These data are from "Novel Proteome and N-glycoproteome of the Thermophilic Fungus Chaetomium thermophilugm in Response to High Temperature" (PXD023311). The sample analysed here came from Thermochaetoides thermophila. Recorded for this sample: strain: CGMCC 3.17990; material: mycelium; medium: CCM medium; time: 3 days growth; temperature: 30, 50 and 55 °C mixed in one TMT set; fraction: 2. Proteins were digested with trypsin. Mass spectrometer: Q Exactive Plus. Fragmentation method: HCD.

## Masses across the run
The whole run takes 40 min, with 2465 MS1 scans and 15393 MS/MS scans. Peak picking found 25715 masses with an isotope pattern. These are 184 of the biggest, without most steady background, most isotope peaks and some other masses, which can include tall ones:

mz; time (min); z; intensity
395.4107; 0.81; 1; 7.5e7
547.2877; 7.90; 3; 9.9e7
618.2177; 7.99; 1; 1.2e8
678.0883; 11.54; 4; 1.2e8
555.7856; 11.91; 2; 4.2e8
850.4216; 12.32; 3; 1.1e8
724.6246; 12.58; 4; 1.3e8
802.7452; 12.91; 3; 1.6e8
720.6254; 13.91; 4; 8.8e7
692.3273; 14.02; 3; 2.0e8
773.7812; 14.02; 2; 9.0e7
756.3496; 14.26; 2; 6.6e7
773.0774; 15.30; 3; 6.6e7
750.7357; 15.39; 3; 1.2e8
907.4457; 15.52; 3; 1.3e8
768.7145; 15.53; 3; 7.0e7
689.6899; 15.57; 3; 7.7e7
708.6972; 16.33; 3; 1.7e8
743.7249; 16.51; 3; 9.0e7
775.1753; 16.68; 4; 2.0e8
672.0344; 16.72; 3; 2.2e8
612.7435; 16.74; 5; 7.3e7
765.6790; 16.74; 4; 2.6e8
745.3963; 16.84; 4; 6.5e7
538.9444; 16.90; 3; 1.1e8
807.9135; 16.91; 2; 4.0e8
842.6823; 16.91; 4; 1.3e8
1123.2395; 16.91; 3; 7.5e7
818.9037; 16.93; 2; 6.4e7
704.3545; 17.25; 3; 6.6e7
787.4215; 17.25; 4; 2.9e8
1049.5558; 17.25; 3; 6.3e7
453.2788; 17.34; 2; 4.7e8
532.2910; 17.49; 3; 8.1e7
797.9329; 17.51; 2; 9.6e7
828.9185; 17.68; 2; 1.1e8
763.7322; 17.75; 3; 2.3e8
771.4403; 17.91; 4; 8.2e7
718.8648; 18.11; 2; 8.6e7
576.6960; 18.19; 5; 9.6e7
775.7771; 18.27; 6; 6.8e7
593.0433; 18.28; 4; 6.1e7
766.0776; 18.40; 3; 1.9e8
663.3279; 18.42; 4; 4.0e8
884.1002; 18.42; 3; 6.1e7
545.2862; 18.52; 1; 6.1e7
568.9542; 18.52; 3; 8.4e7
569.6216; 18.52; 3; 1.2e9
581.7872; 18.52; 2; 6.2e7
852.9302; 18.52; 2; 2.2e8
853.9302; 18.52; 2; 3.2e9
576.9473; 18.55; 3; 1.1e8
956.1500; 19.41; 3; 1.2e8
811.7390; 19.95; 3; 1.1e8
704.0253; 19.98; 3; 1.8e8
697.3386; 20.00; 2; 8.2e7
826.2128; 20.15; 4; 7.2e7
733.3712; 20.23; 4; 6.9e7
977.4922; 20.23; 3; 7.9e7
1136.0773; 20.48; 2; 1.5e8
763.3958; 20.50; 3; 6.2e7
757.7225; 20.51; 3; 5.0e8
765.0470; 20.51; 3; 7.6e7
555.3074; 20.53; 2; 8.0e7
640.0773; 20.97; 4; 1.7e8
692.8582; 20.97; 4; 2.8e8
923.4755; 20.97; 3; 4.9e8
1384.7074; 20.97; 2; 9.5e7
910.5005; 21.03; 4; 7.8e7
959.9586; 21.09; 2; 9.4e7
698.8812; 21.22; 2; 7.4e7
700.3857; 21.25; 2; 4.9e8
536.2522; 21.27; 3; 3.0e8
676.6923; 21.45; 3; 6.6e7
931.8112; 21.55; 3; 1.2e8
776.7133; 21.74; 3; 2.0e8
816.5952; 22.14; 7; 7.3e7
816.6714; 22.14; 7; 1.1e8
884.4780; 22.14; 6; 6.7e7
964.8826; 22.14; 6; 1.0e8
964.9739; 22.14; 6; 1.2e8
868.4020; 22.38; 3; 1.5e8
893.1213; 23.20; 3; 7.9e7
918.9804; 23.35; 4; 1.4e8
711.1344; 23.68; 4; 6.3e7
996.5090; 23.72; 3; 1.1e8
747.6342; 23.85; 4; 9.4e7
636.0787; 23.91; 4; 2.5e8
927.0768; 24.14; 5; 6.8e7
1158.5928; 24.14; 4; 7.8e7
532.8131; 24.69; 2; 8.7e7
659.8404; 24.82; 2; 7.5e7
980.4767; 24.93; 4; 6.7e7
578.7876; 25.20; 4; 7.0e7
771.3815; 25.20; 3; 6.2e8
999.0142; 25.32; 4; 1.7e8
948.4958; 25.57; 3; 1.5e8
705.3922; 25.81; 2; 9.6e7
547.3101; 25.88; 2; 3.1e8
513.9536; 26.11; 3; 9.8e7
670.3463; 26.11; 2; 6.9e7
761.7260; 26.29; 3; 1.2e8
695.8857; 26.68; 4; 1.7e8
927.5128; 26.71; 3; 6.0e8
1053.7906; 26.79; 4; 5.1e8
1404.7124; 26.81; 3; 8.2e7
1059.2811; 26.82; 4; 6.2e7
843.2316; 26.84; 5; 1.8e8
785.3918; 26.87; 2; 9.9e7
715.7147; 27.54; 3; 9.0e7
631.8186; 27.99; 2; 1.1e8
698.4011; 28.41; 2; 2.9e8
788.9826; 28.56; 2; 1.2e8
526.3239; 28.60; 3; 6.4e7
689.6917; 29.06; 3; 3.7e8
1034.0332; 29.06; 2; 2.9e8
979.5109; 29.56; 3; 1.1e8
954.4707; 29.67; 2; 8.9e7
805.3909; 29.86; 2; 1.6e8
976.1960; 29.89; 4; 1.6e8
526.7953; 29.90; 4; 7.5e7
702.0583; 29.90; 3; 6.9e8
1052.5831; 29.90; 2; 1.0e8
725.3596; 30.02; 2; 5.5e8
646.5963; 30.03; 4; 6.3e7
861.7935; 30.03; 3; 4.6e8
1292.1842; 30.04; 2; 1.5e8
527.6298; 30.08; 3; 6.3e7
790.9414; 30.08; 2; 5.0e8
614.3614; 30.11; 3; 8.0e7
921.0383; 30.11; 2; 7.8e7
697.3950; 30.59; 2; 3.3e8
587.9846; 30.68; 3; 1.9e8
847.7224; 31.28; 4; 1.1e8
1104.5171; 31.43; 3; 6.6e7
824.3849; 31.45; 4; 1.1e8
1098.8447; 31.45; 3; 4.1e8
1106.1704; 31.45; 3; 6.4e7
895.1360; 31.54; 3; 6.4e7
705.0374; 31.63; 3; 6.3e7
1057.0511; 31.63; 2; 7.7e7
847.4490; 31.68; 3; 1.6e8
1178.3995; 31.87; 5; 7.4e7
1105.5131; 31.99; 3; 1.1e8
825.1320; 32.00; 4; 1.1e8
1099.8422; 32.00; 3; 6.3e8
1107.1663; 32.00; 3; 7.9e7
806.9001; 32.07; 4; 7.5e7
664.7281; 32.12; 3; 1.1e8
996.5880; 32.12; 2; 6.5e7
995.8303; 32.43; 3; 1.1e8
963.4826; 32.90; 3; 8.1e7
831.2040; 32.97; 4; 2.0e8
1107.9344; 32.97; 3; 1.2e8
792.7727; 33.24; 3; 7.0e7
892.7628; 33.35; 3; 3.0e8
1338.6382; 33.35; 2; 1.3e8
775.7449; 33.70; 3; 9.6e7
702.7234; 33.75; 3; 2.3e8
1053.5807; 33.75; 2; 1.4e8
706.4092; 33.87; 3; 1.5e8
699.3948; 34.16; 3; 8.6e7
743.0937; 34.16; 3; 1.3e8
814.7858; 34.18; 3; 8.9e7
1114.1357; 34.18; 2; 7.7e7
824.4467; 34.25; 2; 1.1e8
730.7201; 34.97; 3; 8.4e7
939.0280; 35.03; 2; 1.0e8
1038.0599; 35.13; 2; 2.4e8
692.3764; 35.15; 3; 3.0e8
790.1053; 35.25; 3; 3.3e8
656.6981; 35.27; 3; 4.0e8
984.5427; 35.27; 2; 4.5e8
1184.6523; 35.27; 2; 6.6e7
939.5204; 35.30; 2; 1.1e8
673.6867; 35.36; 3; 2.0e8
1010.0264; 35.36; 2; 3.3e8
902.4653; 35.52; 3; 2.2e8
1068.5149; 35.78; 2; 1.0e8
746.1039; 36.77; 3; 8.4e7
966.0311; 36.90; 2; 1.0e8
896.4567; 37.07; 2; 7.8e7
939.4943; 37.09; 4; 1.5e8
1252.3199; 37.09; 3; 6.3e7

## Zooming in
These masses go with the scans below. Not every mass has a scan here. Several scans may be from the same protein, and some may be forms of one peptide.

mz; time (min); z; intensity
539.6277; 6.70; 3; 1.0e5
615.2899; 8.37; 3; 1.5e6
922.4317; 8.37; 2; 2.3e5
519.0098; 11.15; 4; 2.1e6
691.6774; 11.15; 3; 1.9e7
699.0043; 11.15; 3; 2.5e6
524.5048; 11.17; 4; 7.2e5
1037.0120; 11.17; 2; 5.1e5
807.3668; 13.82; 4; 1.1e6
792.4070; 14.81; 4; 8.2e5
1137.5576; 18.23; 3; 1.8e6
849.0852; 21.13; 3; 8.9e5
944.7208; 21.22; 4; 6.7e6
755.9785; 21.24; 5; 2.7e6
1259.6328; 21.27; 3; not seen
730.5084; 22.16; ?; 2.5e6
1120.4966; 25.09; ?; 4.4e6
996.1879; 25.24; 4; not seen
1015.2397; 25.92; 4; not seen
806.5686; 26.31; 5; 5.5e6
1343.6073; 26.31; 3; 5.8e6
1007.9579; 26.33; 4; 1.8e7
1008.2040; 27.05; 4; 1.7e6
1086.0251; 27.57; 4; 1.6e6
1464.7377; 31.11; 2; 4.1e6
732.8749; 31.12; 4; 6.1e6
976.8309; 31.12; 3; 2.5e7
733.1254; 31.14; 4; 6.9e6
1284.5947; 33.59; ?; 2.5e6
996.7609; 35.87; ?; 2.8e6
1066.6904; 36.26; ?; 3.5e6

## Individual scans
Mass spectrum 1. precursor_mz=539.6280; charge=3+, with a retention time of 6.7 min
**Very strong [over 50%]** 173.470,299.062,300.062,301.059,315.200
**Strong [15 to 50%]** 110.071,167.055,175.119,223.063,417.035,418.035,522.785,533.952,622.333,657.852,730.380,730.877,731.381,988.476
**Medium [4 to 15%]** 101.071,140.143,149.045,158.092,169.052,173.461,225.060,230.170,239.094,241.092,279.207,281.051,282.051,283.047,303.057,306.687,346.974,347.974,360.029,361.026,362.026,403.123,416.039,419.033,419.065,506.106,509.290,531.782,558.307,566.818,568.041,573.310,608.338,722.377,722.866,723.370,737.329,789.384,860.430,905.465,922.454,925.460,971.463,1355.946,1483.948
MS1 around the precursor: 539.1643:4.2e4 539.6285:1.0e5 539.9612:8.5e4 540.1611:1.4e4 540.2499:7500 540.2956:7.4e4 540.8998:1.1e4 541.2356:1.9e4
Likeliest peptide: RK(tmt)DQASEAQAQR (0.99)
Explained peaks:
315.200 → b3^2
533.952 → p-NH3^3
175.119 → y1
988.476 → y9
622.333 → b9^2
522.785 → b7^2
657.852 → b10^2
230.170 → tag ion
573.310 → y5
558.307 → b8^2
306.687 → b3-NH3^2
789.384 → y7
722.377 → y11-NH3^2
101.071 → immonium Q
158.092 → y1-NH3

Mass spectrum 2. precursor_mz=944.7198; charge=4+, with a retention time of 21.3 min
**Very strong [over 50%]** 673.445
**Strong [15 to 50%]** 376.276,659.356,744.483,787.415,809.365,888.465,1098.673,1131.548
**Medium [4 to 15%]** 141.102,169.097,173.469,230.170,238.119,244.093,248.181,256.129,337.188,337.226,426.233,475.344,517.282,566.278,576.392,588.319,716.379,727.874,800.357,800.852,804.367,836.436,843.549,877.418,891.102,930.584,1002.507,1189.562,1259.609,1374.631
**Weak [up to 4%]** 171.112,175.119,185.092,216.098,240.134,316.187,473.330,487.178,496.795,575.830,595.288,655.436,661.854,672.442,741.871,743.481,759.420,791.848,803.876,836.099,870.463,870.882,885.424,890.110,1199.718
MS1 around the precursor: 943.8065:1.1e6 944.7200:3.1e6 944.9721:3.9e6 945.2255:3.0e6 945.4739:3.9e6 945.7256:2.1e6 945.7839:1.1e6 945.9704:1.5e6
Likeliest peptide: (tmt)-EGTAAGATNEQDNEASVTANNSGSATPASVAPTVK(tmt) (0.99)
Explained peaks:
673.445 → y4
744.483 → y5
1098.673 → y9
787.415 → b7
376.276 → y1
659.356 → b5
888.465 → b8
1131.548 → b10
716.379 → b6
1002.507 → b9
475.344 → y2
230.170 → tag ion
588.319 → b4
576.392 → y3
169.097 → internal PA
337.226 → y4^2
1374.631 → b12
238.119 → internal PAS-H2O
256.129 → internal PAS
1259.609 → b11
930.584 → y7
517.282 → b3
843.549 → y6
244.093 → internal NE
141.102 → internal PA-CO
426.233 → internal PASVA
487.178 → internal NEQD
171.112 → internal VA
655.436 → y4-H2O
759.420 → a7
216.098 → internal TN
1199.718 → y10

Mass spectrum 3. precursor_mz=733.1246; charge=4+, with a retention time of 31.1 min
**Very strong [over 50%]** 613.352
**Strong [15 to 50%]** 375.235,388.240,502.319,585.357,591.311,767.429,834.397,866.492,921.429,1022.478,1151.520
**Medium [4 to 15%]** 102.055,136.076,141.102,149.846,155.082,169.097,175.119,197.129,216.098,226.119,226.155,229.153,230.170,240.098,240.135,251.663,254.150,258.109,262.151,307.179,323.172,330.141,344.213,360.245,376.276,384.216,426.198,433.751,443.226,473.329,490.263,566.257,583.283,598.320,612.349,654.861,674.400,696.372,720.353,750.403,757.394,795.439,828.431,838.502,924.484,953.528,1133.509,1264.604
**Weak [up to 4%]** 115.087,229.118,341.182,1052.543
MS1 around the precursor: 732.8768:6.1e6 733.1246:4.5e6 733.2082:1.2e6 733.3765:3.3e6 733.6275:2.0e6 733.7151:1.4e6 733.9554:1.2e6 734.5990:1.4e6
Likeliest peptide: (tmt)-GTPQPGVSQNLVEQLETSNETDISR as its M+1 isotope (0.98)
Explained peaks:
613.352 → b4
388.240 → b2
1022.478 → y9
866.492 → b7
921.429 → y8
767.429 → b6
1151.520 → y10
585.357 → a4
591.311 → y5
834.397 → y7
375.235 → y3
155.082 → internal PG
720.353 → y6
262.151 → y2
330.141 → internal SQN
216.098 → internal SQ
226.119 → internal PQ
230.170 → tag ion
1264.604 → y11
443.226 → internal SQNL
583.283 → internal PGVSQN
175.119 → y1
490.263 → y4
240.098 → internal EQ-H2O
1133.509 → y10-H2O
258.109 → internal EQ
254.150 → internal PGV
750.403 → b6-NH3
838.502 → a7
102.055 → immonium E
360.245 → a2
323.172 → internal PQP
953.528 → b8
229.118 → internal VE
341.182 → internal PGVS

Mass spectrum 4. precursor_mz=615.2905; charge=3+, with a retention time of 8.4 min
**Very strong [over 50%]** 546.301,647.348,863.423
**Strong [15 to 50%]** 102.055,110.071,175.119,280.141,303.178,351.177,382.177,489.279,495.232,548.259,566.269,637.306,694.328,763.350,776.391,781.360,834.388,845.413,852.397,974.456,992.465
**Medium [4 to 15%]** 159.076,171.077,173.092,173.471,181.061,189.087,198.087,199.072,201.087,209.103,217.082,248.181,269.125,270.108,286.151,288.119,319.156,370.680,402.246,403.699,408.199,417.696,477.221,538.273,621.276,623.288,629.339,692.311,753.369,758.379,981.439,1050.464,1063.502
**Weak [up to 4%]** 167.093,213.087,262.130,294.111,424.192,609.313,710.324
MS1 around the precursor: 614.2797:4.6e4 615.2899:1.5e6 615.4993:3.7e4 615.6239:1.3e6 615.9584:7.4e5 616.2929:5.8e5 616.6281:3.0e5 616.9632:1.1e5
Likeliest peptide: AAHAGSAAGSAESETGSVQR (0.99)
Explained peaks:
647.348 → y6
863.423 → y8
546.301 → y5
763.350 → b10-H2O
776.391 → y7
992.465 → y9
694.328 → b9
566.269 → b7
781.360 → b10
637.306 → b8
280.141 → b3
175.119 → y1
489.279 → y4
495.232 → b6
548.259 → b7-H2O
382.177 → b10-H2O^2
834.388 → b11-H2O
110.071 → immonium H
974.456 → y9-H2O
852.397 → b11
845.413 → y8-H2O
102.055 → immonium E
351.177 → b4
303.178 → y2
201.087 → internal AE
286.151 → y2-NH3
758.379 → y7-H2O
217.082 → internal ES
981.439 → b12
402.246 → y3
199.072 → internal ES-H2O
1063.502 → y10
189.087 → internal ES-CO
477.221 → b6-H2O
408.199 → b5
159.076 → internal SA
1050.464 → b13-H2O
629.339 → y6-H2O
538.273 → a7
753.369 → a10
209.103 → internal AH
417.696 → b11-H2O^2
270.108 → internal SAE-H2O
319.156 → b8^2
288.119 → internal SAE
173.092 → internal AE-CO
710.324 → y15-NH3^2
262.130 → b3-H2O
609.313 → a8

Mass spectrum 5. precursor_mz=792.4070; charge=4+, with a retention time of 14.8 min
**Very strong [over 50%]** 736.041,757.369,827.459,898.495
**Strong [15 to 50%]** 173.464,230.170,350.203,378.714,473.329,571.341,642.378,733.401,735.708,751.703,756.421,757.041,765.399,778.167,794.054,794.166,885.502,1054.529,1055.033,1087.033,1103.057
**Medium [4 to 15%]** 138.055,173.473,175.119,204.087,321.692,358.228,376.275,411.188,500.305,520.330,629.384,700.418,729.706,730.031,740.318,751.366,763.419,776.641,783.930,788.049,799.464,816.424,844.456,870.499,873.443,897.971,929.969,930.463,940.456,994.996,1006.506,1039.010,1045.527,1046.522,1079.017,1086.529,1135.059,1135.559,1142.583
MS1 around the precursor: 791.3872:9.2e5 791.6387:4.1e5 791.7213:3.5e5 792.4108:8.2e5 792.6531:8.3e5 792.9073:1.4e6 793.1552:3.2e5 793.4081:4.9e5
Likeliest peptide: (tmt)-QAAAAGGAAPPSENNTPPPAARPTPPPM(ox)ER (0.90)
Explained peaks:
898.495 → b9
757.369 → y21^3 isotope
827.459 → b8
756.421 → b7
757.041 → y21^3
765.399 → y14^2
733.401 → y14-CH4SO^2
1055.033 → y20-CH4SO^2 isotope
1103.057 → y21-CH4SO^2
571.341 → b4
1054.529 → y20-CH4SO^2
1087.033 → y20^2 isotope
642.378 → b5
230.170 → tag ion
1135.559 → y21^2 isotope
500.305 → b3
175.119 → y1
1086.529 → y20^2
799.464 → a8
930.463 → y17^2 isotope
897.971 → y17-CH4SO^2
358.228 → b1
1135.059 → y21^2
411.188 → internal PPSE
870.499 → a9
940.456 → y8
929.969 → y17^2

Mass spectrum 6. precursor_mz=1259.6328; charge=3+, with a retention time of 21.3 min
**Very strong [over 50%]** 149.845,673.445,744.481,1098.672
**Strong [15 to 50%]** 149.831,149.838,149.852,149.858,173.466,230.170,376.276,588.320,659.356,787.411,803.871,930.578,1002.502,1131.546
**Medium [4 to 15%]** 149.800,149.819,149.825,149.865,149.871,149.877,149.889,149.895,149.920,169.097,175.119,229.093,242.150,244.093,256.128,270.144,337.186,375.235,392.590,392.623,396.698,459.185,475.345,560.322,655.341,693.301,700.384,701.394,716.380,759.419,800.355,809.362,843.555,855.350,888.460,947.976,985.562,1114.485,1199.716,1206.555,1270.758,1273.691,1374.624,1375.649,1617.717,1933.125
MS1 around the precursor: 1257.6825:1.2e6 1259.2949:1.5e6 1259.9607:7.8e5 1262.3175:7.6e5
Likeliest peptide: (tmt)-EGTAAGATNEQDNEASVTANNSGSATPASVAPTVK(tmt) as its M+1 isotope (0.90) / (tmt)-EGTAAGATNEQDNEASVTANN(deam)SGSATPASVAPTVK(tmt) (0.05)
The 1 Da shift has two readings: isotope or deamidation.
Explained peaks for the first candidate:
673.445 → y4
1098.672 → y9
744.481 → y5
376.276 → y1
230.170 → tag ion
787.411 → b7
930.578 → y7
588.320 → b4
1131.546 → b10
659.356 → b5
1002.502 → b9
888.460 → b8
716.380 → b6
1199.716 → y10
843.555 → y6
1270.758 → y11
169.097 → internal PA
475.345 → y2
256.128 → internal PAS
1374.624 → b12
270.144 → internal ATP
244.093 → internal NE
1617.717 → b14
560.322 → a4
229.093 → internal NN
759.419 → a7

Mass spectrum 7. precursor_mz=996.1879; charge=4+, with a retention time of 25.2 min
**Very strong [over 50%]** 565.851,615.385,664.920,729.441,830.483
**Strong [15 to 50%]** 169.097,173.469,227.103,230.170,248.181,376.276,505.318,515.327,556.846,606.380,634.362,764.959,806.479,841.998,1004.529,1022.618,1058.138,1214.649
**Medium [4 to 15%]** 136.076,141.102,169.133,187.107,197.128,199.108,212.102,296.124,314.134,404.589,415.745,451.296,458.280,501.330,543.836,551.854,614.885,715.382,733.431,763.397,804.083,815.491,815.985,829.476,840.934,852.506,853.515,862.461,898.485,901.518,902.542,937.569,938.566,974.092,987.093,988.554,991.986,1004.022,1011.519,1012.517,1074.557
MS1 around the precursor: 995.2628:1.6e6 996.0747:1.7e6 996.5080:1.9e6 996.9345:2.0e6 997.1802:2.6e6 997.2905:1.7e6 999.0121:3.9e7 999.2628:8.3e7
Likeliest peptide: unassigned

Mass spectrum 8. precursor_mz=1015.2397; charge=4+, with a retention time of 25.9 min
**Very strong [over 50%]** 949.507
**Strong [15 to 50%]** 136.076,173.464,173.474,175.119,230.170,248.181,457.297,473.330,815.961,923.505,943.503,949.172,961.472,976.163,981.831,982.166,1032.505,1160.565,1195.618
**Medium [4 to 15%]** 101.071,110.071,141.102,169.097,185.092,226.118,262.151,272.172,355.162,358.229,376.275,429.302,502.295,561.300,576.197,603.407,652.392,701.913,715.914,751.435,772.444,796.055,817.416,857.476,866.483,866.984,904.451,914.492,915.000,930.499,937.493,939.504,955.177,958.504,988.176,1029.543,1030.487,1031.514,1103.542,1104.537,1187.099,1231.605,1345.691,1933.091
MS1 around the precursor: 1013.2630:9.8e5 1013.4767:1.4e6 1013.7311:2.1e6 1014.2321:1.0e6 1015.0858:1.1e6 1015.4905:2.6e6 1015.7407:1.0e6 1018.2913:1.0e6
Likeliest peptide: (tmt)-SVK(tmt)DDVLSQAETNPDTM(ox)DYDQAGAAGSQQGLESR (0.99)
Explained peaks:
923.505 → b13^2
961.472 → y9
815.961 → b11^2
230.170 → tag ion
1032.505 → y10
1160.565 → y12
136.076 → immonium Y
175.119 → y1
751.435 → b10^2
1029.543 → b15^2
866.984 → b12^2 isotope
857.476 → b12-H2O^2
915.000 → b13-NH3^2
715.914 → b9^2
866.483 → b12^2
914.492 → b13-H2O^2
1231.605 → y13
576.197 → internal PDTM(ox)D
904.451 → y8
817.416 → y7
262.151 → y2
561.300 → y5
1104.537 → y11 isotope
502.295 → b5^2
1103.542 → y11
101.071 → immonium Q

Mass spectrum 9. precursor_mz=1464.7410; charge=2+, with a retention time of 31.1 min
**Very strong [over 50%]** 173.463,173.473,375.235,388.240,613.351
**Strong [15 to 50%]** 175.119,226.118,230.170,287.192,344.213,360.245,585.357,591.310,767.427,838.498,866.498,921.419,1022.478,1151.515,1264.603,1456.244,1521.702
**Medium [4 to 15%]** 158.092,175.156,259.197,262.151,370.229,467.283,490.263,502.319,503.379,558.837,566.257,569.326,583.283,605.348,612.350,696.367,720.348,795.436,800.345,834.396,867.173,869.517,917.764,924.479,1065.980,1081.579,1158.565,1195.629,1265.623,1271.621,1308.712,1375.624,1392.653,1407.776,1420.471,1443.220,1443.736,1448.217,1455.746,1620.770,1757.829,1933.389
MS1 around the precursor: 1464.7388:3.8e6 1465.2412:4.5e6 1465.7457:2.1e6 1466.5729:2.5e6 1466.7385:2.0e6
Likeliest peptide: (tmt)-GTPQPGVSQNLVEQLETSNETDISR (0.99)
Explained peaks:
613.351 → b4
388.240 → b2
375.235 → y3
585.357 → a4
230.170 → tag ion
360.245 → a2
866.498 → b7
1022.478 → y9
287.192 → b1
1456.244 → p-H2O^2 isotope
175.119 → y1
1151.515 → y10
591.310 → y5
838.498 → a7
767.427 → b6
921.419 → y8
1264.603 → y11
1521.702 → y13
226.118 → internal PQ
1158.565 → y21^2
262.151 → y2
1392.653 → y12
834.396 → y7
1455.746 → p-H2O^2
1620.770 → y14
1195.629 → b10
1308.712 → b11
490.263 → y4
370.229 → b2-H2O
1375.624 → y12-NH3
467.283 → b3-H2O
1081.579 → b9
259.197 → a1
1407.776 → b12
158.092 → y1-NH3
720.348 → y6
583.283 → internal PGVSQN

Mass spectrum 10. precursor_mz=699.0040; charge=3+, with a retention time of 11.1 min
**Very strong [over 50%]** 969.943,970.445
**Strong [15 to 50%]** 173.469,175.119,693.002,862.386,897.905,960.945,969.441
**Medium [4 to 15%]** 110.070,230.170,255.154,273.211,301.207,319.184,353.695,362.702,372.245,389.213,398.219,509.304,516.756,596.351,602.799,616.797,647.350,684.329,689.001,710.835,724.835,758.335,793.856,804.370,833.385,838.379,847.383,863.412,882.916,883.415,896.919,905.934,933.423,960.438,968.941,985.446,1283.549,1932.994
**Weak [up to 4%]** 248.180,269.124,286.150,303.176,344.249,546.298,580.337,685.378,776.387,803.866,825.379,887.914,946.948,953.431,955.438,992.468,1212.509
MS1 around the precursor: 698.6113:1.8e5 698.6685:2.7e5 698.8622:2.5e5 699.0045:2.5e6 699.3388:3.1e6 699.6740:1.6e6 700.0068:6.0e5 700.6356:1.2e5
Likeliest peptide: not identified

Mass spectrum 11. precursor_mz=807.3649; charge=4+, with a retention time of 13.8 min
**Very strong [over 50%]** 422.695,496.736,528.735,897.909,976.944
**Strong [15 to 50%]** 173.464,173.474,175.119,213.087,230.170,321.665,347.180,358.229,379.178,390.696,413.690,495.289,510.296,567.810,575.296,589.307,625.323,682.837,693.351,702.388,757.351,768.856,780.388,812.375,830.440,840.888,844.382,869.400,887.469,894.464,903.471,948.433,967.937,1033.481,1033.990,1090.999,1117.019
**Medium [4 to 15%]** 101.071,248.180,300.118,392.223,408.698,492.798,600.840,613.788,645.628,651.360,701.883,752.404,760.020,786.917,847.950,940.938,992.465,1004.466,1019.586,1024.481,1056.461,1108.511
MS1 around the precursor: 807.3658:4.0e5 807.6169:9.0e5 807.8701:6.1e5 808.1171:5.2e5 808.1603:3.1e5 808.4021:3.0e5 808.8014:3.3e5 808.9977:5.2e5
Likeliest peptide: unassigned

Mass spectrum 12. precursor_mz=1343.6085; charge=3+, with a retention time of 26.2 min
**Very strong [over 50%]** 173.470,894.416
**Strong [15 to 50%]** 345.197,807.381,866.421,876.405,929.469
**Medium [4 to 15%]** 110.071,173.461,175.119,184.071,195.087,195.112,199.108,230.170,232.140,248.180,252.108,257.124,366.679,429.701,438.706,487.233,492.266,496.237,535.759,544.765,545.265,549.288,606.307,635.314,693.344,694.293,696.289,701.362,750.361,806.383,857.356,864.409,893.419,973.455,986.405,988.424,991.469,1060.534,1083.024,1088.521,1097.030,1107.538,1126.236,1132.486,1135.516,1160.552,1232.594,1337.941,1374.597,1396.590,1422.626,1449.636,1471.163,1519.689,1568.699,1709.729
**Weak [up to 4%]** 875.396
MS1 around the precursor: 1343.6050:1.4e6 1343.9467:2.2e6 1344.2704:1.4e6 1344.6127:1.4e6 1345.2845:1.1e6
Likeliest peptide: (tmt)-DFGGSGGSPPPPPSGAQQFGHGAPSEYTFQYSNC(cam)TGR (0.99)
Explained peaks:
894.416 → b8
876.405 → b8-H2O
866.421 → a8
807.381 → b7
345.197 → b1
991.469 → b9
693.344 → b5
1088.521 → b10
973.455 → b9-H2O
230.170 → tag ion
1422.626 → y26^2
750.361 → b6
1132.486 → y9
857.356 → y7
694.293 → y6
1709.729 → y14
110.071 → immonium H
195.112 → internal PP
195.087 → internal GH
1471.163 → y27^2
606.307 → b4
549.288 → b3
1519.689 → y28^2
1396.590 → y11
492.266 → b2
175.119 → y1
252.108 → internal GHG
1160.552 → b23^2
1337.941 → p-NH3^3
257.124 → internal QQ
232.140 → y2

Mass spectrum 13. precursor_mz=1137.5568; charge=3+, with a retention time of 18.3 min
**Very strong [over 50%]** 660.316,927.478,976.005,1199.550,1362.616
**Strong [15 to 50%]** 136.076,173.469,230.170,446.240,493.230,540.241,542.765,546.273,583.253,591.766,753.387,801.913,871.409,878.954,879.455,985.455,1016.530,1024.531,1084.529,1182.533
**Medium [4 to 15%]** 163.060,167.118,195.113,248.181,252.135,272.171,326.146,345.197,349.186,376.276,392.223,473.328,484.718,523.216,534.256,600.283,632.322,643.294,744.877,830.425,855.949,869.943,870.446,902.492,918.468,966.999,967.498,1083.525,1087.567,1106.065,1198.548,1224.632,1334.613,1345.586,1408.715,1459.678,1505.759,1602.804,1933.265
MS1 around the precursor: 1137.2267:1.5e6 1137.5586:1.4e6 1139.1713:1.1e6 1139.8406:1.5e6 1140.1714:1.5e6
Likeliest peptide: (tmt)-DSNNPNNVDYPPPPGPPPSHANSNNNK(tmt)P as its M+1 isotope (0.99)
Explained peaks:
660.316 → b4
1199.550 → b9
927.478 → y16^2
1362.616 → b10
976.005 → y17^2
1024.531 → y18^2
230.170 → tag ion
136.076 → immonium Y
985.455 → b7
753.387 → y12^2
801.913 → y13^2
879.455 → y15^2 isotope
446.240 → internal PPPPG
540.241 → internal PNNVD
546.273 → b3
878.954 → y15^2
871.409 → b6
1182.533 → b9-NH3
1084.529 → b8
1016.530 → y7
830.425 → y14^2
967.498 → y17-NH3^2
1505.759 → y12
349.186 → internal PPPG
918.468 → y16-H2O^2
1334.613 → a10
632.322 → a4
195.113 → internal PP
1087.567 → y8
870.446 → y15-NH3^2
1408.715 → y11
252.135 → internal PPG
1345.586 → b10-NH3
473.328 → y2
345.197 → b1
966.999 → y17-H2O^2
167.118 → internal PP-CO
744.877 → y12-NH3^2
326.146 → internal NNP
902.492 → y6
643.294 → b4-NH3
1224.632 → y9
1459.678 → b11
869.943 → y15-H2O^2
1106.065 → y19^2

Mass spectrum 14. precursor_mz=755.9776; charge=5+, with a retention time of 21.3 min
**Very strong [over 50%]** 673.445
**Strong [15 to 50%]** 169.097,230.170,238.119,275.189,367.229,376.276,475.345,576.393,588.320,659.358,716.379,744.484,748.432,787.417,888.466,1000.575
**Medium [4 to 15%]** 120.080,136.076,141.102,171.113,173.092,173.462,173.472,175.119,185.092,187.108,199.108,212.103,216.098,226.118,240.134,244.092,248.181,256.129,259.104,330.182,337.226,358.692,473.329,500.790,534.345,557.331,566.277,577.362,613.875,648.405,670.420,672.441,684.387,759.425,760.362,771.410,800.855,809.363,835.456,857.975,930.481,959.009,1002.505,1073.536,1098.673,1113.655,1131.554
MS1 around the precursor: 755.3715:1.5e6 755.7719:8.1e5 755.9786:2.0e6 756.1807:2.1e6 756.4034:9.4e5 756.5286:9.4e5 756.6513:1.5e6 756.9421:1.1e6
Same neutral mass as scan 2, at another charge and at about the same time. Recurring here: that scan's b10, y1, y2, y3, y4, y4^2, y5 and y9.
Likeliest peptide: (tmt)-EGTAAGATNEQDNEASVTANNSGSATPASVAPTVK(tmt) (0.90)
Explained peaks:
673.445 → y4
376.276 → y1
716.379 → b6
787.417 → b7
230.170 → tag ion
475.345 → y2
744.484 → y5
659.358 → b5
888.466 → b8
588.320 → b4
576.393 → y3
238.119 → internal PAS-H2O
169.097 → internal PA
187.108 → internal SV
337.226 → y4^2
173.092 → internal TA
1098.673 → y9
256.129 → internal PAS
1131.554 → b10
259.104 → internal NSG
1002.505 → b9
141.102 → internal PA-CO
199.108 → internal TP
759.425 → a7
171.113 → internal VA
216.098 → internal TN
244.092 → internal NE

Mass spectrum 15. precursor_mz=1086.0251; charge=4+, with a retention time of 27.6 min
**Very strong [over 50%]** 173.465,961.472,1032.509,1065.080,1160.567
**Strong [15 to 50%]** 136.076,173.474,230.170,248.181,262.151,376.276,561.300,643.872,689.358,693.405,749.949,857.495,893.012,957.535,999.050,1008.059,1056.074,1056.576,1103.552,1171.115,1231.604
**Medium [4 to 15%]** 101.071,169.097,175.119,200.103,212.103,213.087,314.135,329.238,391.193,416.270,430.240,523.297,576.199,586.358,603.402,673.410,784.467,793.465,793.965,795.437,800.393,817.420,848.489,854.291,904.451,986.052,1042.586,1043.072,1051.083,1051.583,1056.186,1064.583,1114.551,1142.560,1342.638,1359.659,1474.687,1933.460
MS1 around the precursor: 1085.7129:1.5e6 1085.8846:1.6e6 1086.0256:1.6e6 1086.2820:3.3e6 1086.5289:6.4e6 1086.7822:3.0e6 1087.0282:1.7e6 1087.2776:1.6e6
Relative to scan 8, this peptide measures about 283.14 Da heavier. The peaks in common include that scan's y5, y7, y8, y9, y10, y11, y12 and y13. Moved by the same mass, divided by the ion's charge: that scan's b5^2 to 643.872 (b8^2 here), b9^2 to 857.495 (b12^2 here), b10^2 to 893.012 (b13^2 here), b11^2 to 957.535 (b14^2 here), b12^2 to 1008.059 (b15^2 here).
Likeliest peptide: (tmt)-VSPSVK(tmt)DDVLSQAETNPDTM(ox)DYDQAGAAGSQQGLESR (0.99)
Explained peaks:
1065.080 → b16^2
961.472 → y9
1160.567 → y12
1032.509 → y10
957.535 → b14^2
857.495 → b12^2
893.012 → b13^2
643.872 → b8^2
1056.576 → b16-H2O^2 isotope
1008.059 → b15^2
230.170 → tag ion
749.949 → b10^2
1231.604 → y13
1056.074 → b16-H2O^2
1103.552 → y11
262.151 → y2
561.300 → y5
136.076 → immonium Y
1171.115 → b18^2
693.405 → b9^2
999.050 → b15-H2O^2
689.358 → y6
391.193 → y3
586.358 → b7^2
576.199 → internal PDTM(ox)D
1474.687 → y15
848.489 → b12-H2O^2
904.451 → y8
793.965 → b11^2 isotope
329.238 → b1
175.119 → y1
416.270 → b2
793.465 → b11^2
817.420 → y7
1142.560 → y12-H2O
784.467 → b11-H2O^2
213.087 → internal PD
101.071 → immonium Q
1359.659 → y14
1342.638 → y14-NH3
200.103 → internal QA
314.135 → internal PDT
800.393 → y7-NH3
212.103 → internal NP

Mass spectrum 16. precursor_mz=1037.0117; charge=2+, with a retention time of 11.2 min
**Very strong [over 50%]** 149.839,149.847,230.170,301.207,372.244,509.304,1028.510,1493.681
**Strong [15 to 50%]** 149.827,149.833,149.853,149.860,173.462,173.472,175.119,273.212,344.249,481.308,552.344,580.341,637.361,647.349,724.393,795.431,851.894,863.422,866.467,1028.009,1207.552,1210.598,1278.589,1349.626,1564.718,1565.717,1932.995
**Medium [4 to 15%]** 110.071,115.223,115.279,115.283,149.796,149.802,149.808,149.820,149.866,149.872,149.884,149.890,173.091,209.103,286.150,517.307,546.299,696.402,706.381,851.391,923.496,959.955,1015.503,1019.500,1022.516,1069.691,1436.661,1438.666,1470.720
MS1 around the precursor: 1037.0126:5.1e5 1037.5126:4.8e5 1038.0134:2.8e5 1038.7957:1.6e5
Compared with scan 4, the neutral mass is about 229.16 Da heavier. Shared peaks include that scan's y1, y5, y6 and y8. Shifted by that mass: that scan's b3 to 509.304, b4 to 580.341, b5 to 637.361, b6 to 724.393, b7 to 795.431.
Likeliest peptide: (tmt)-AAHAGSAAGSAESETGSVQR (0.99)
Explained peaks:
372.244 → b2
509.304 → b3
1028.510 → p-H2O^2 isotope
301.207 → b1
1493.681 → y16
230.170 → tag ion
580.341 → b4
1565.717 → y17 isotope
175.119 → y1
1028.009 → p-H2O^2
795.431 → b7
647.349 → y6
481.308 → a3
344.249 → a2
1207.552 → y12
1278.589 → y13
1564.718 → y17
273.212 → a1
863.422 → y8
1349.626 → y14
637.361 → b5
552.344 → a4
866.467 → b8
1210.598 → b12
851.894 → y18^2 isotope
724.393 → b6
1436.661 → y15
706.381 → b6-H2O
110.071 → immonium H
209.103 → internal AH
546.299 → y5
696.402 → a6
923.496 → b9
286.150 → y2-NH3
851.391 → y18^2

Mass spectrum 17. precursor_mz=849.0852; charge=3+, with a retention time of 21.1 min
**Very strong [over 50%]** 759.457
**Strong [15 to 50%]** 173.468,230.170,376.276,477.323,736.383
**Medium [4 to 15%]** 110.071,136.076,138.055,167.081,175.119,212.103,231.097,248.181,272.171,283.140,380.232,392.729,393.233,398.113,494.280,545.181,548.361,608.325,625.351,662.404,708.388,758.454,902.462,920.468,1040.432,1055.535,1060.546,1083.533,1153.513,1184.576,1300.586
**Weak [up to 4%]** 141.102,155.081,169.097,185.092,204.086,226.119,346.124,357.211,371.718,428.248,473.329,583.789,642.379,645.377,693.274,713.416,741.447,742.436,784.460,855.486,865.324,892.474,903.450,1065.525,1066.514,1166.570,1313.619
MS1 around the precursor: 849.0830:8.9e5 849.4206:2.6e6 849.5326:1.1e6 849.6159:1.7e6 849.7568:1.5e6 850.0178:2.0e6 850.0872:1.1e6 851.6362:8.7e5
Likeliest peptide: (tmt)-YTNQPSYTEDGDSVPNATK(tmt) (0.99)
Explained peaks:
759.457 → y5
736.383 → b4
376.276 → y1
477.323 → y2
230.170 → tag ion
662.404 → y4
548.361 → y3
920.468 → b6
1083.533 → b7
136.076 → immonium Y
608.325 → b3
708.388 → a4
380.232 → y5^2
212.103 → internal PN
902.462 → b6-H2O
167.081 → internal PS-H2O
1055.535 → a7
393.233 → b1
1184.576 → b8
283.140 → internal PNA
494.280 → b2
231.097 → internal TE
1313.619 → b9
1066.514 → b7-NH3
371.718 → y5-NH3^2
1065.525 → b7-H2O
226.119 → internal QP
742.436 → y5-NH3
903.450 → b6-NH3
645.377 → y4-NH3
892.474 → a6
346.124 → internal TED
693.274 → internal PSYTED
1166.570 → b8-H2O
185.092 → internal PS
741.447 → y5-H2O

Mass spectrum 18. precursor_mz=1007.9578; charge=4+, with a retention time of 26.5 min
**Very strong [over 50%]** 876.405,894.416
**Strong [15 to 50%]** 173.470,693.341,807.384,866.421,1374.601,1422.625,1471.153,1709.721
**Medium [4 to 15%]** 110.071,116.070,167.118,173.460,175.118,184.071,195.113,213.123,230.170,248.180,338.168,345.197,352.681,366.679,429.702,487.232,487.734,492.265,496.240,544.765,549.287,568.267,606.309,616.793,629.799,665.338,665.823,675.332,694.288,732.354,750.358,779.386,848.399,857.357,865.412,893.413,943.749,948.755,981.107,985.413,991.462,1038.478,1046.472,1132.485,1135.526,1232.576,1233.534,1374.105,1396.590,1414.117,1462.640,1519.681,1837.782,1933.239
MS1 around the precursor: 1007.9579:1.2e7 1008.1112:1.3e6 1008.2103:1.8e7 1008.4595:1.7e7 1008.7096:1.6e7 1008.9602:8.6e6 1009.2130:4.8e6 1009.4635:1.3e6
The same neutral mass as scan 12, at another charge and at about the same time. The peaks in common include that scan's y6, y7, y9, y11, y14, y26^2, y27^2 and y28^2.
Likeliest peptide: (tmt)-DFGGSGGSPPPPPSGAQQFGHGAPSEYTFQYSNC(cam)TGR (0.99)
Explained peaks:
894.416 → b8
876.405 → b8-H2O
866.421 → a8
807.384 → b7
1422.625 → y26^2
1374.601 → y25^2 isotope
1471.153 → y27^2
1709.721 → y14
693.341 → b5
195.113 → internal PP
606.309 → b4
857.357 → y7
694.288 → y6
985.413 → y8
1374.105 → y25^2
1233.534 → y10
549.287 → b3
750.358 → b6
345.197 → b1
167.118 → internal PP-CO
1414.117 → y26-NH3^2
948.755 → y26^3
110.071 → immonium H
230.170 → tag ion
1519.681 → y28^2
1132.485 → y9
492.265 → b2
981.107 → y27^3
1396.590 → y11
175.118 → y1
732.354 → b6-H2O
1462.640 → y27-NH3^2
675.332 → b5-H2O
779.386 → a7
1837.782 → y16
991.462 → b9

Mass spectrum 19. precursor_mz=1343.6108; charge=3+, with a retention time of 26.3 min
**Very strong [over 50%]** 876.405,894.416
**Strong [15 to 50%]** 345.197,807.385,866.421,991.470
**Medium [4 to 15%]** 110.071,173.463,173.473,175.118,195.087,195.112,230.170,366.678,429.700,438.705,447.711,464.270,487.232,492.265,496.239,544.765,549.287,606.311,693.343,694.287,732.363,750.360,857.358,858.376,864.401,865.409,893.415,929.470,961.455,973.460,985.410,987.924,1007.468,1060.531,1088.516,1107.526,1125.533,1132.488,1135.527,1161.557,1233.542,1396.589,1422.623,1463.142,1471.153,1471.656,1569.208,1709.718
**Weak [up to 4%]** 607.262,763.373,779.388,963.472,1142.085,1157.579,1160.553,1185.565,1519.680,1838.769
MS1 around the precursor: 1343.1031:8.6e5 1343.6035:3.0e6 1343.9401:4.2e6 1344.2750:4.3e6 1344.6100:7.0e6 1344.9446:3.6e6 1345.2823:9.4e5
The same precursor as scan 12 and at about the same time. The peaks in common include scan 12's y6, y7, y9, y11, y14, y26^2, y27^2 and y28^2.
Likeliest peptide: (tmt)-DFGGSGGSPPPPPSGAQQFGHGAPSEYTFQYSNC(cam)TGR (0.99)
Explained peaks:
894.416 → b8
876.405 → b8-H2O
866.421 → a8
807.385 → b7
991.470 → b9
345.197 → b1
1709.718 → y14
750.360 → b6
1088.516 → b10
1471.656 → y27^2 isotope
693.343 → b5
973.460 → b9-H2O
857.358 → y7
606.311 → b4
230.170 → tag ion
1422.623 → y26^2
110.071 → immonium H
1396.589 → y11
492.265 → b2
694.287 → y6
985.410 → y8
1132.488 → y9
549.287 → b3
464.270 → a2
195.087 → internal GH
1233.542 → y10
175.118 → y1
1471.153 → y27^2
987.924 → y17^2
195.112 → internal PP
1060.531 → a10
963.472 → a9
607.262 → y5
1160.553 → b23^2
1185.565 → b11
1157.579 → a11
779.388 → a7
1519.680 → y28^2

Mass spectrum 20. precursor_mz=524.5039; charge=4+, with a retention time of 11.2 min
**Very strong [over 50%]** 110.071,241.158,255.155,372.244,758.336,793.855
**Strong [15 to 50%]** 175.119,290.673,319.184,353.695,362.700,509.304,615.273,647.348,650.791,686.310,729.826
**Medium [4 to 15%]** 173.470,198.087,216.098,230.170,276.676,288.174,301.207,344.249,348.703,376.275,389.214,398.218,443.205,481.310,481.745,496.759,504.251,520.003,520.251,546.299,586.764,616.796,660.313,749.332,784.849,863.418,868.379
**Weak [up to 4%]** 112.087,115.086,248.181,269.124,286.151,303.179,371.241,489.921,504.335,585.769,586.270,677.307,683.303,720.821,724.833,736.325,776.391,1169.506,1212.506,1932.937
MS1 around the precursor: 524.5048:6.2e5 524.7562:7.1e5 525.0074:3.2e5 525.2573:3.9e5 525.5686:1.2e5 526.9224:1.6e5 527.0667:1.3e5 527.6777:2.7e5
Relative to scan 16, the neutral mass is about 21.98 Da heavier. Recurring here: scan 16's b1, b2, b3, y1, y5, y6 and y8.
Likeliest peptide: (tmt)-AAHAGSAAGSAESETGSVQR with a sodium ion in place of a proton (+21.982 Da); the site is not settled (0.90)
Explained peaks:
758.336 → y16^2
255.155 → b3^2
372.244 → b2
110.071 → immonium H
793.855 → y17^2
650.791 → y13^2
729.826 → y15^2
615.273 → y12^2
686.310 → y14^2
509.304 → b3
175.119 → y1
353.695 → b6-H2O^2
319.184 → b5^2
647.348 → y6
290.673 → b4^2
362.700 → b6^2
389.214 → b7-H2O^2
301.207 → b1
749.332 → y16-H2O^2
546.299 → y5
344.249 → a2
398.218 → b7^2
230.170 → tag ion
863.418 → y8
784.849 → y17-H2O^2
616.796 → b12^2
586.764 → y11^2
481.310 → a3
520.251 → p-NH3^4
660.313 → b13^2
198.087 → internal AGS-H2O
216.098 → internal AGS
520.003 → p-H2O^4
496.759 → b10-H2O^2
720.821 → y15-H2O^2
724.833 → b14^2
286.151 → y2-NH3
677.307 → y14-H2O^2
303.179 → y2
1212.506 → y12-NH3
776.391 → y7
112.087 → immonium R-NH3

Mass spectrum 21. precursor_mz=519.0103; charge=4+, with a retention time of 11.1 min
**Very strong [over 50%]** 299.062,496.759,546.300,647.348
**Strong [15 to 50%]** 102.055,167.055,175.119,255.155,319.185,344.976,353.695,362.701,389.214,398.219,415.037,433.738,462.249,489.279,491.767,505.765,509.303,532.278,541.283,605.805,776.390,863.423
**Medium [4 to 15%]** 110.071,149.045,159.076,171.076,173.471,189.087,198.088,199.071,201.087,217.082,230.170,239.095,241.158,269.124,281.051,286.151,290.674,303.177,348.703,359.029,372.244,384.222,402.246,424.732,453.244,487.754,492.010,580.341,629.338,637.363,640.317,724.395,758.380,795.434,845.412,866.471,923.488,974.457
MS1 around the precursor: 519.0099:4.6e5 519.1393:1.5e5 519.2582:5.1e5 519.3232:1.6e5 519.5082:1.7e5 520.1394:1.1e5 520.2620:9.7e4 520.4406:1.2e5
Same neutral mass as scan 16, in a different charge state and at about the same time. The peaks in common include that scan's b6, b7, b8, b9, y1, y5, y6 and y8.
Likeliest peptide: (tmt)-AAHAGSAAGSAESETGSVQR (0.99)
Explained peaks:
496.759 → b10-H2O^2
647.348 → y6
546.300 → y5
462.249 → b9^2
398.219 → b7^2
433.738 → b8^2
505.765 → b10^2
362.701 → b6^2
389.214 → b7-H2O^2
532.278 → b11-H2O^2
863.423 → y8
489.279 → y4
353.695 → b6-H2O^2
175.119 → y1
776.390 → y7
605.805 → b12^2
509.303 → b3
255.155 → b3^2
102.055 → immonium E
319.185 → b5^2
541.283 → b11^2
845.412 → y8-H2O
640.317 → b13-H2O^2
110.071 → immonium H
199.071 → internal ES-H2O
372.244 → b2
758.380 → y7-H2O
217.082 → internal ES
286.151 → y2-NH3
303.177 → y2
402.246 → y3
189.087 → internal ES-CO
290.674 → b4^2
159.076 → internal SA
795.434 → b7
637.363 → b5
580.341 → b4
866.471 → b8
230.170 → tag ion
724.395 → b6
629.338 → y6-H2O
453.244 → b9-H2O^2
923.488 → b9
974.457 → y9-H2O
424.732 → b8-H2O^2
201.087 → internal AE

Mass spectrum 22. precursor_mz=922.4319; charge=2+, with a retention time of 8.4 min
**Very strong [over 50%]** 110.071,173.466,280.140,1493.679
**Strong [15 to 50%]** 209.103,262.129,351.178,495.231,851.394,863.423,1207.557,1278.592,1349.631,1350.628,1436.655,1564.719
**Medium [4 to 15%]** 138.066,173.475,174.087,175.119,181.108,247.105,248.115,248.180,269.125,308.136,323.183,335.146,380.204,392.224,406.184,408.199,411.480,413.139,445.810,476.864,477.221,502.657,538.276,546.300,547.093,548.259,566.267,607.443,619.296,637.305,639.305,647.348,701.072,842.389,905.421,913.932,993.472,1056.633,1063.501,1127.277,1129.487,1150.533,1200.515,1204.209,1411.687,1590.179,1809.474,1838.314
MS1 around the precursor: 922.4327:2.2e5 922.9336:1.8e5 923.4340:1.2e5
Same neutral mass as scan 4, at another charge and at about the same time. Shared peaks include that scan's b6, b7, b8, y1, y5, y6, y8 and y10.
Likeliest peptide: AAHAGSAAGSAESETGSVQR (0.99)
Explained peaks:
280.140 → b3
110.071 → immonium H
1493.679 → y16
1278.592 → y13
1207.557 → y12
1564.719 → y17
262.129 → b3-H2O
209.103 → internal AH
351.178 → b4
1436.655 → y15
1350.628 → y14 isotope
863.423 → y8
851.394 → y18^2
495.231 → b6
1349.631 → y14
647.348 → y6
1150.533 → y11
1063.501 → y10
566.267 → b7
175.119 → y1
408.199 → b5
181.108 → internal AH-CO
323.183 → a4
477.221 → b6-H2O
548.259 → b7-H2O
546.300 → y5
380.204 → a5
842.389 → y18-H2O^2
538.276 → a7
637.305 → b8
619.296 → b8-H2O

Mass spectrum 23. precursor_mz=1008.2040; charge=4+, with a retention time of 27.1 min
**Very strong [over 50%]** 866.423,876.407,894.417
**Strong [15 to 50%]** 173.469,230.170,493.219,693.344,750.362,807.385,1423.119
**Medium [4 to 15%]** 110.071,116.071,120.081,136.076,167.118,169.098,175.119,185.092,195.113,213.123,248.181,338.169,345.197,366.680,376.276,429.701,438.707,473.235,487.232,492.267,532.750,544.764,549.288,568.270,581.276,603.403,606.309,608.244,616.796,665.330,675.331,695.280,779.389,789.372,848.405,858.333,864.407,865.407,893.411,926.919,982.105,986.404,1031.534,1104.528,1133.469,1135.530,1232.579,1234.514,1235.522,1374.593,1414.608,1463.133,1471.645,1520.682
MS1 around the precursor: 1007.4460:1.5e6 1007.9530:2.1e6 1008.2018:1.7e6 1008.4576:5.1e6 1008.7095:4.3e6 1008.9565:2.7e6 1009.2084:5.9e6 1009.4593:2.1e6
Relative to scan 19, the neutral mass is about 0.98 Da heavier. Shared peaks include scan 19's b2, b3, b4, b5, b6, b7, b8 and y1. Moved by the same mass: that scan's y5 to 608.244, y6 to 695.280, y8 to 986.404, y9 to 1133.469, y10 to 1234.514.
Likeliest peptide: (tmt)-DFGGSGGSPPPPPSGAQQFGHGAPSEYTFQYSN(deam)C(cam)TGR (0.98)
Explained peaks:
894.417 → b8
876.407 → b8-H2O
866.423 → a8
807.385 → b7
493.219 → y4
1423.119 → y26^2
230.170 → tag ion
693.344 → b5
750.362 → b6
606.309 → b4
195.113 → internal PP
1471.645 → y27^2
1374.593 → y25^2
695.280 → y6
345.197 → b1
167.118 → internal PP-CO
549.288 → b3
175.119 → y1
110.071 → immonium H
136.076 → immonium Y
185.092 → internal SP
492.267 → b2
169.098 → internal AP
608.244 → y5
120.081 → immonium F
1414.608 → y26-NH3^2
986.404 → y8
779.389 → a7
675.331 → b5-H2O
1235.522 → y10 isotope
1133.469 → y9
789.372 → b7-H2O
1234.514 → y10
1463.133 → y27-NH3^2

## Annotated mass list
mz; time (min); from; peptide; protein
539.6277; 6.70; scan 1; RK(tmt)DQASEAQAQR; TIF32
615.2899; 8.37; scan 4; AAHAGSAAGSAESETGSVQR; TIF32
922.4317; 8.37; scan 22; AAHAGSAAGSAESETGSVQR; TIF32
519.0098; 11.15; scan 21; (tmt)-AAHAGSAAGSAESETGSVQR; TIF32
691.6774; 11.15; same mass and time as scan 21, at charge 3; (tmt)-AAHAGSAAGSAESETGSVQR; TIF32
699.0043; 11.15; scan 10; not assigned; -
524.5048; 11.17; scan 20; (tmt)-AAHAGSAAGSAESETGSVQR with a sodium ion in place of a proton (+21.982 Da); the site is not settled; TIF32
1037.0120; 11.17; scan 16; (tmt)-AAHAGSAAGSAESETGSVQR; TIF32
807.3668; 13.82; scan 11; not assigned; -
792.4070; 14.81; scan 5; (tmt)-QAAAAGGAAPPSENNTPPPAARPTPPPM(ox)ER; TIF32
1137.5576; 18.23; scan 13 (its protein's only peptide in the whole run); (tmt)-DSNNPNNVDYPPPPGPPPSHANSNNNK(tmt)P as its M+1 isotope; Uncharacterized protein (G0SBR8) (rests on one peptide)
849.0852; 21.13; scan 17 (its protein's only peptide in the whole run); (tmt)-YTNQPSYTEDGDSVPNATK(tmt); Hydrolase-like protein (G0S5R2) (rests on one peptide)
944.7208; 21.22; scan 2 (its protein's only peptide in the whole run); (tmt)-EGTAAGATNEQDNEASVTANNSGSATPASVAPTVK(tmt); tRNA (adenine(58)-N(1))-methyltransferase catalytic subunit TRM61 (G0SG44) (rests on one peptide)
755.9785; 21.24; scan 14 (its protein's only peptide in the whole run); (tmt)-EGTAAGATNEQDNEASVTANNSGSATPASVAPTVK(tmt); tRNA (adenine(58)-N(1))-methyltransferase catalytic subunit TRM61 (G0SG44) (rests on one peptide)
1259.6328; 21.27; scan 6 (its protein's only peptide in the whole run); (tmt)-EGTAAGATNEQDNEASVTANNSGSATPASVAPTVK(tmt) as its M+1 isotope; tRNA (adenine(58)-N(1))-methyltransferase catalytic subunit TRM61 (G0SG44) (rests on one peptide)
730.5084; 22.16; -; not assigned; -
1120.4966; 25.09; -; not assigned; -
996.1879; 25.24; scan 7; not assigned; -
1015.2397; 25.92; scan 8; (tmt)-SVK(tmt)DDVLSQAETNPDTM(ox)DYDQAGAAGSQQGLESR; Zn(2)-C6 fungal-type domain-containing protein (G0S4N9)
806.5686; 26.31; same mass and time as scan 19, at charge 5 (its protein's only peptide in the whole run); (tmt)-DFGGSGGSPPPPPSGAQQFGHGAPSEYTFQYSNC(cam)TGR; Peptidase C14 caspase domain-containing protein (G0SI51) (rests on one peptide)
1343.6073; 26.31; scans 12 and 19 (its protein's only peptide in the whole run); (tmt)-DFGGSGGSPPPPPSGAQQFGHGAPSEYTFQYSNC(cam)TGR; Peptidase C14 caspase domain-containing protein (G0SI51) (rests on one peptide)
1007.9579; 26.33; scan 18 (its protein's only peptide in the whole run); (tmt)-DFGGSGGSPPPPPSGAQQFGHGAPSEYTFQYSNC(cam)TGR; Peptidase C14 caspase domain-containing protein (G0SI51) (rests on one peptide)
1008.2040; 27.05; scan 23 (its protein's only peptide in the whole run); (tmt)-DFGGSGGSPPPPPSGAQQFGHGAPSEYTFQYSN(deam)C(cam)TGR; Peptidase C14 caspase domain-containing protein (G0SI51) (rests on one peptide)
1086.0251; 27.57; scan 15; (tmt)-VSPSVK(tmt)DDVLSQAETNPDTM(ox)DYDQAGAAGSQQGLESR; Zn(2)-C6 fungal-type domain-containing protein (G0S4N9)
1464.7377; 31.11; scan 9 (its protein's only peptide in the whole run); (tmt)-GTPQPGVSQNLVEQLETSNETDISR; MICOS complex subunit mic19 (G0S140) (rests on one peptide)
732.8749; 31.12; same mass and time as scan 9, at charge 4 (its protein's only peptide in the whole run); (tmt)-GTPQPGVSQNLVEQLETSNETDISR; MICOS complex subunit mic19 (G0S140) (rests on one peptide)
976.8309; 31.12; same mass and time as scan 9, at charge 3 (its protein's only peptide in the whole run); (tmt)-GTPQPGVSQNLVEQLETSNETDISR; MICOS complex subunit mic19 (G0S140) (rests on one peptide)
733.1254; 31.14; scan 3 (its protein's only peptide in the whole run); (tmt)-GTPQPGVSQNLVEQLETSNETDISR as its M+1 isotope; MICOS complex subunit mic19 (G0S140) (rests on one peptide)
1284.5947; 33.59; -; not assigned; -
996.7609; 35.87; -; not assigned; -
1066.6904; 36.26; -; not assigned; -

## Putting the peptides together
- Scans 1, 4, 5, 16, 20, 21 and 22: 3 peptides of Eukaryotic translation initiation factor 3 subunit A (TIF32, G0SHB1, Chaetomium thermophilum). These scans cover residues 524-543, 610-621 and 943-972 of its 1086 residues.
- Scans 8 and 15: 2 peptides of Zn(2)-C6 fungal-type domain-containing protein (CTHT_0031690, G0S4N9, Chaetomium thermophilum). These scans cover residues 553-589 of its 683 residues.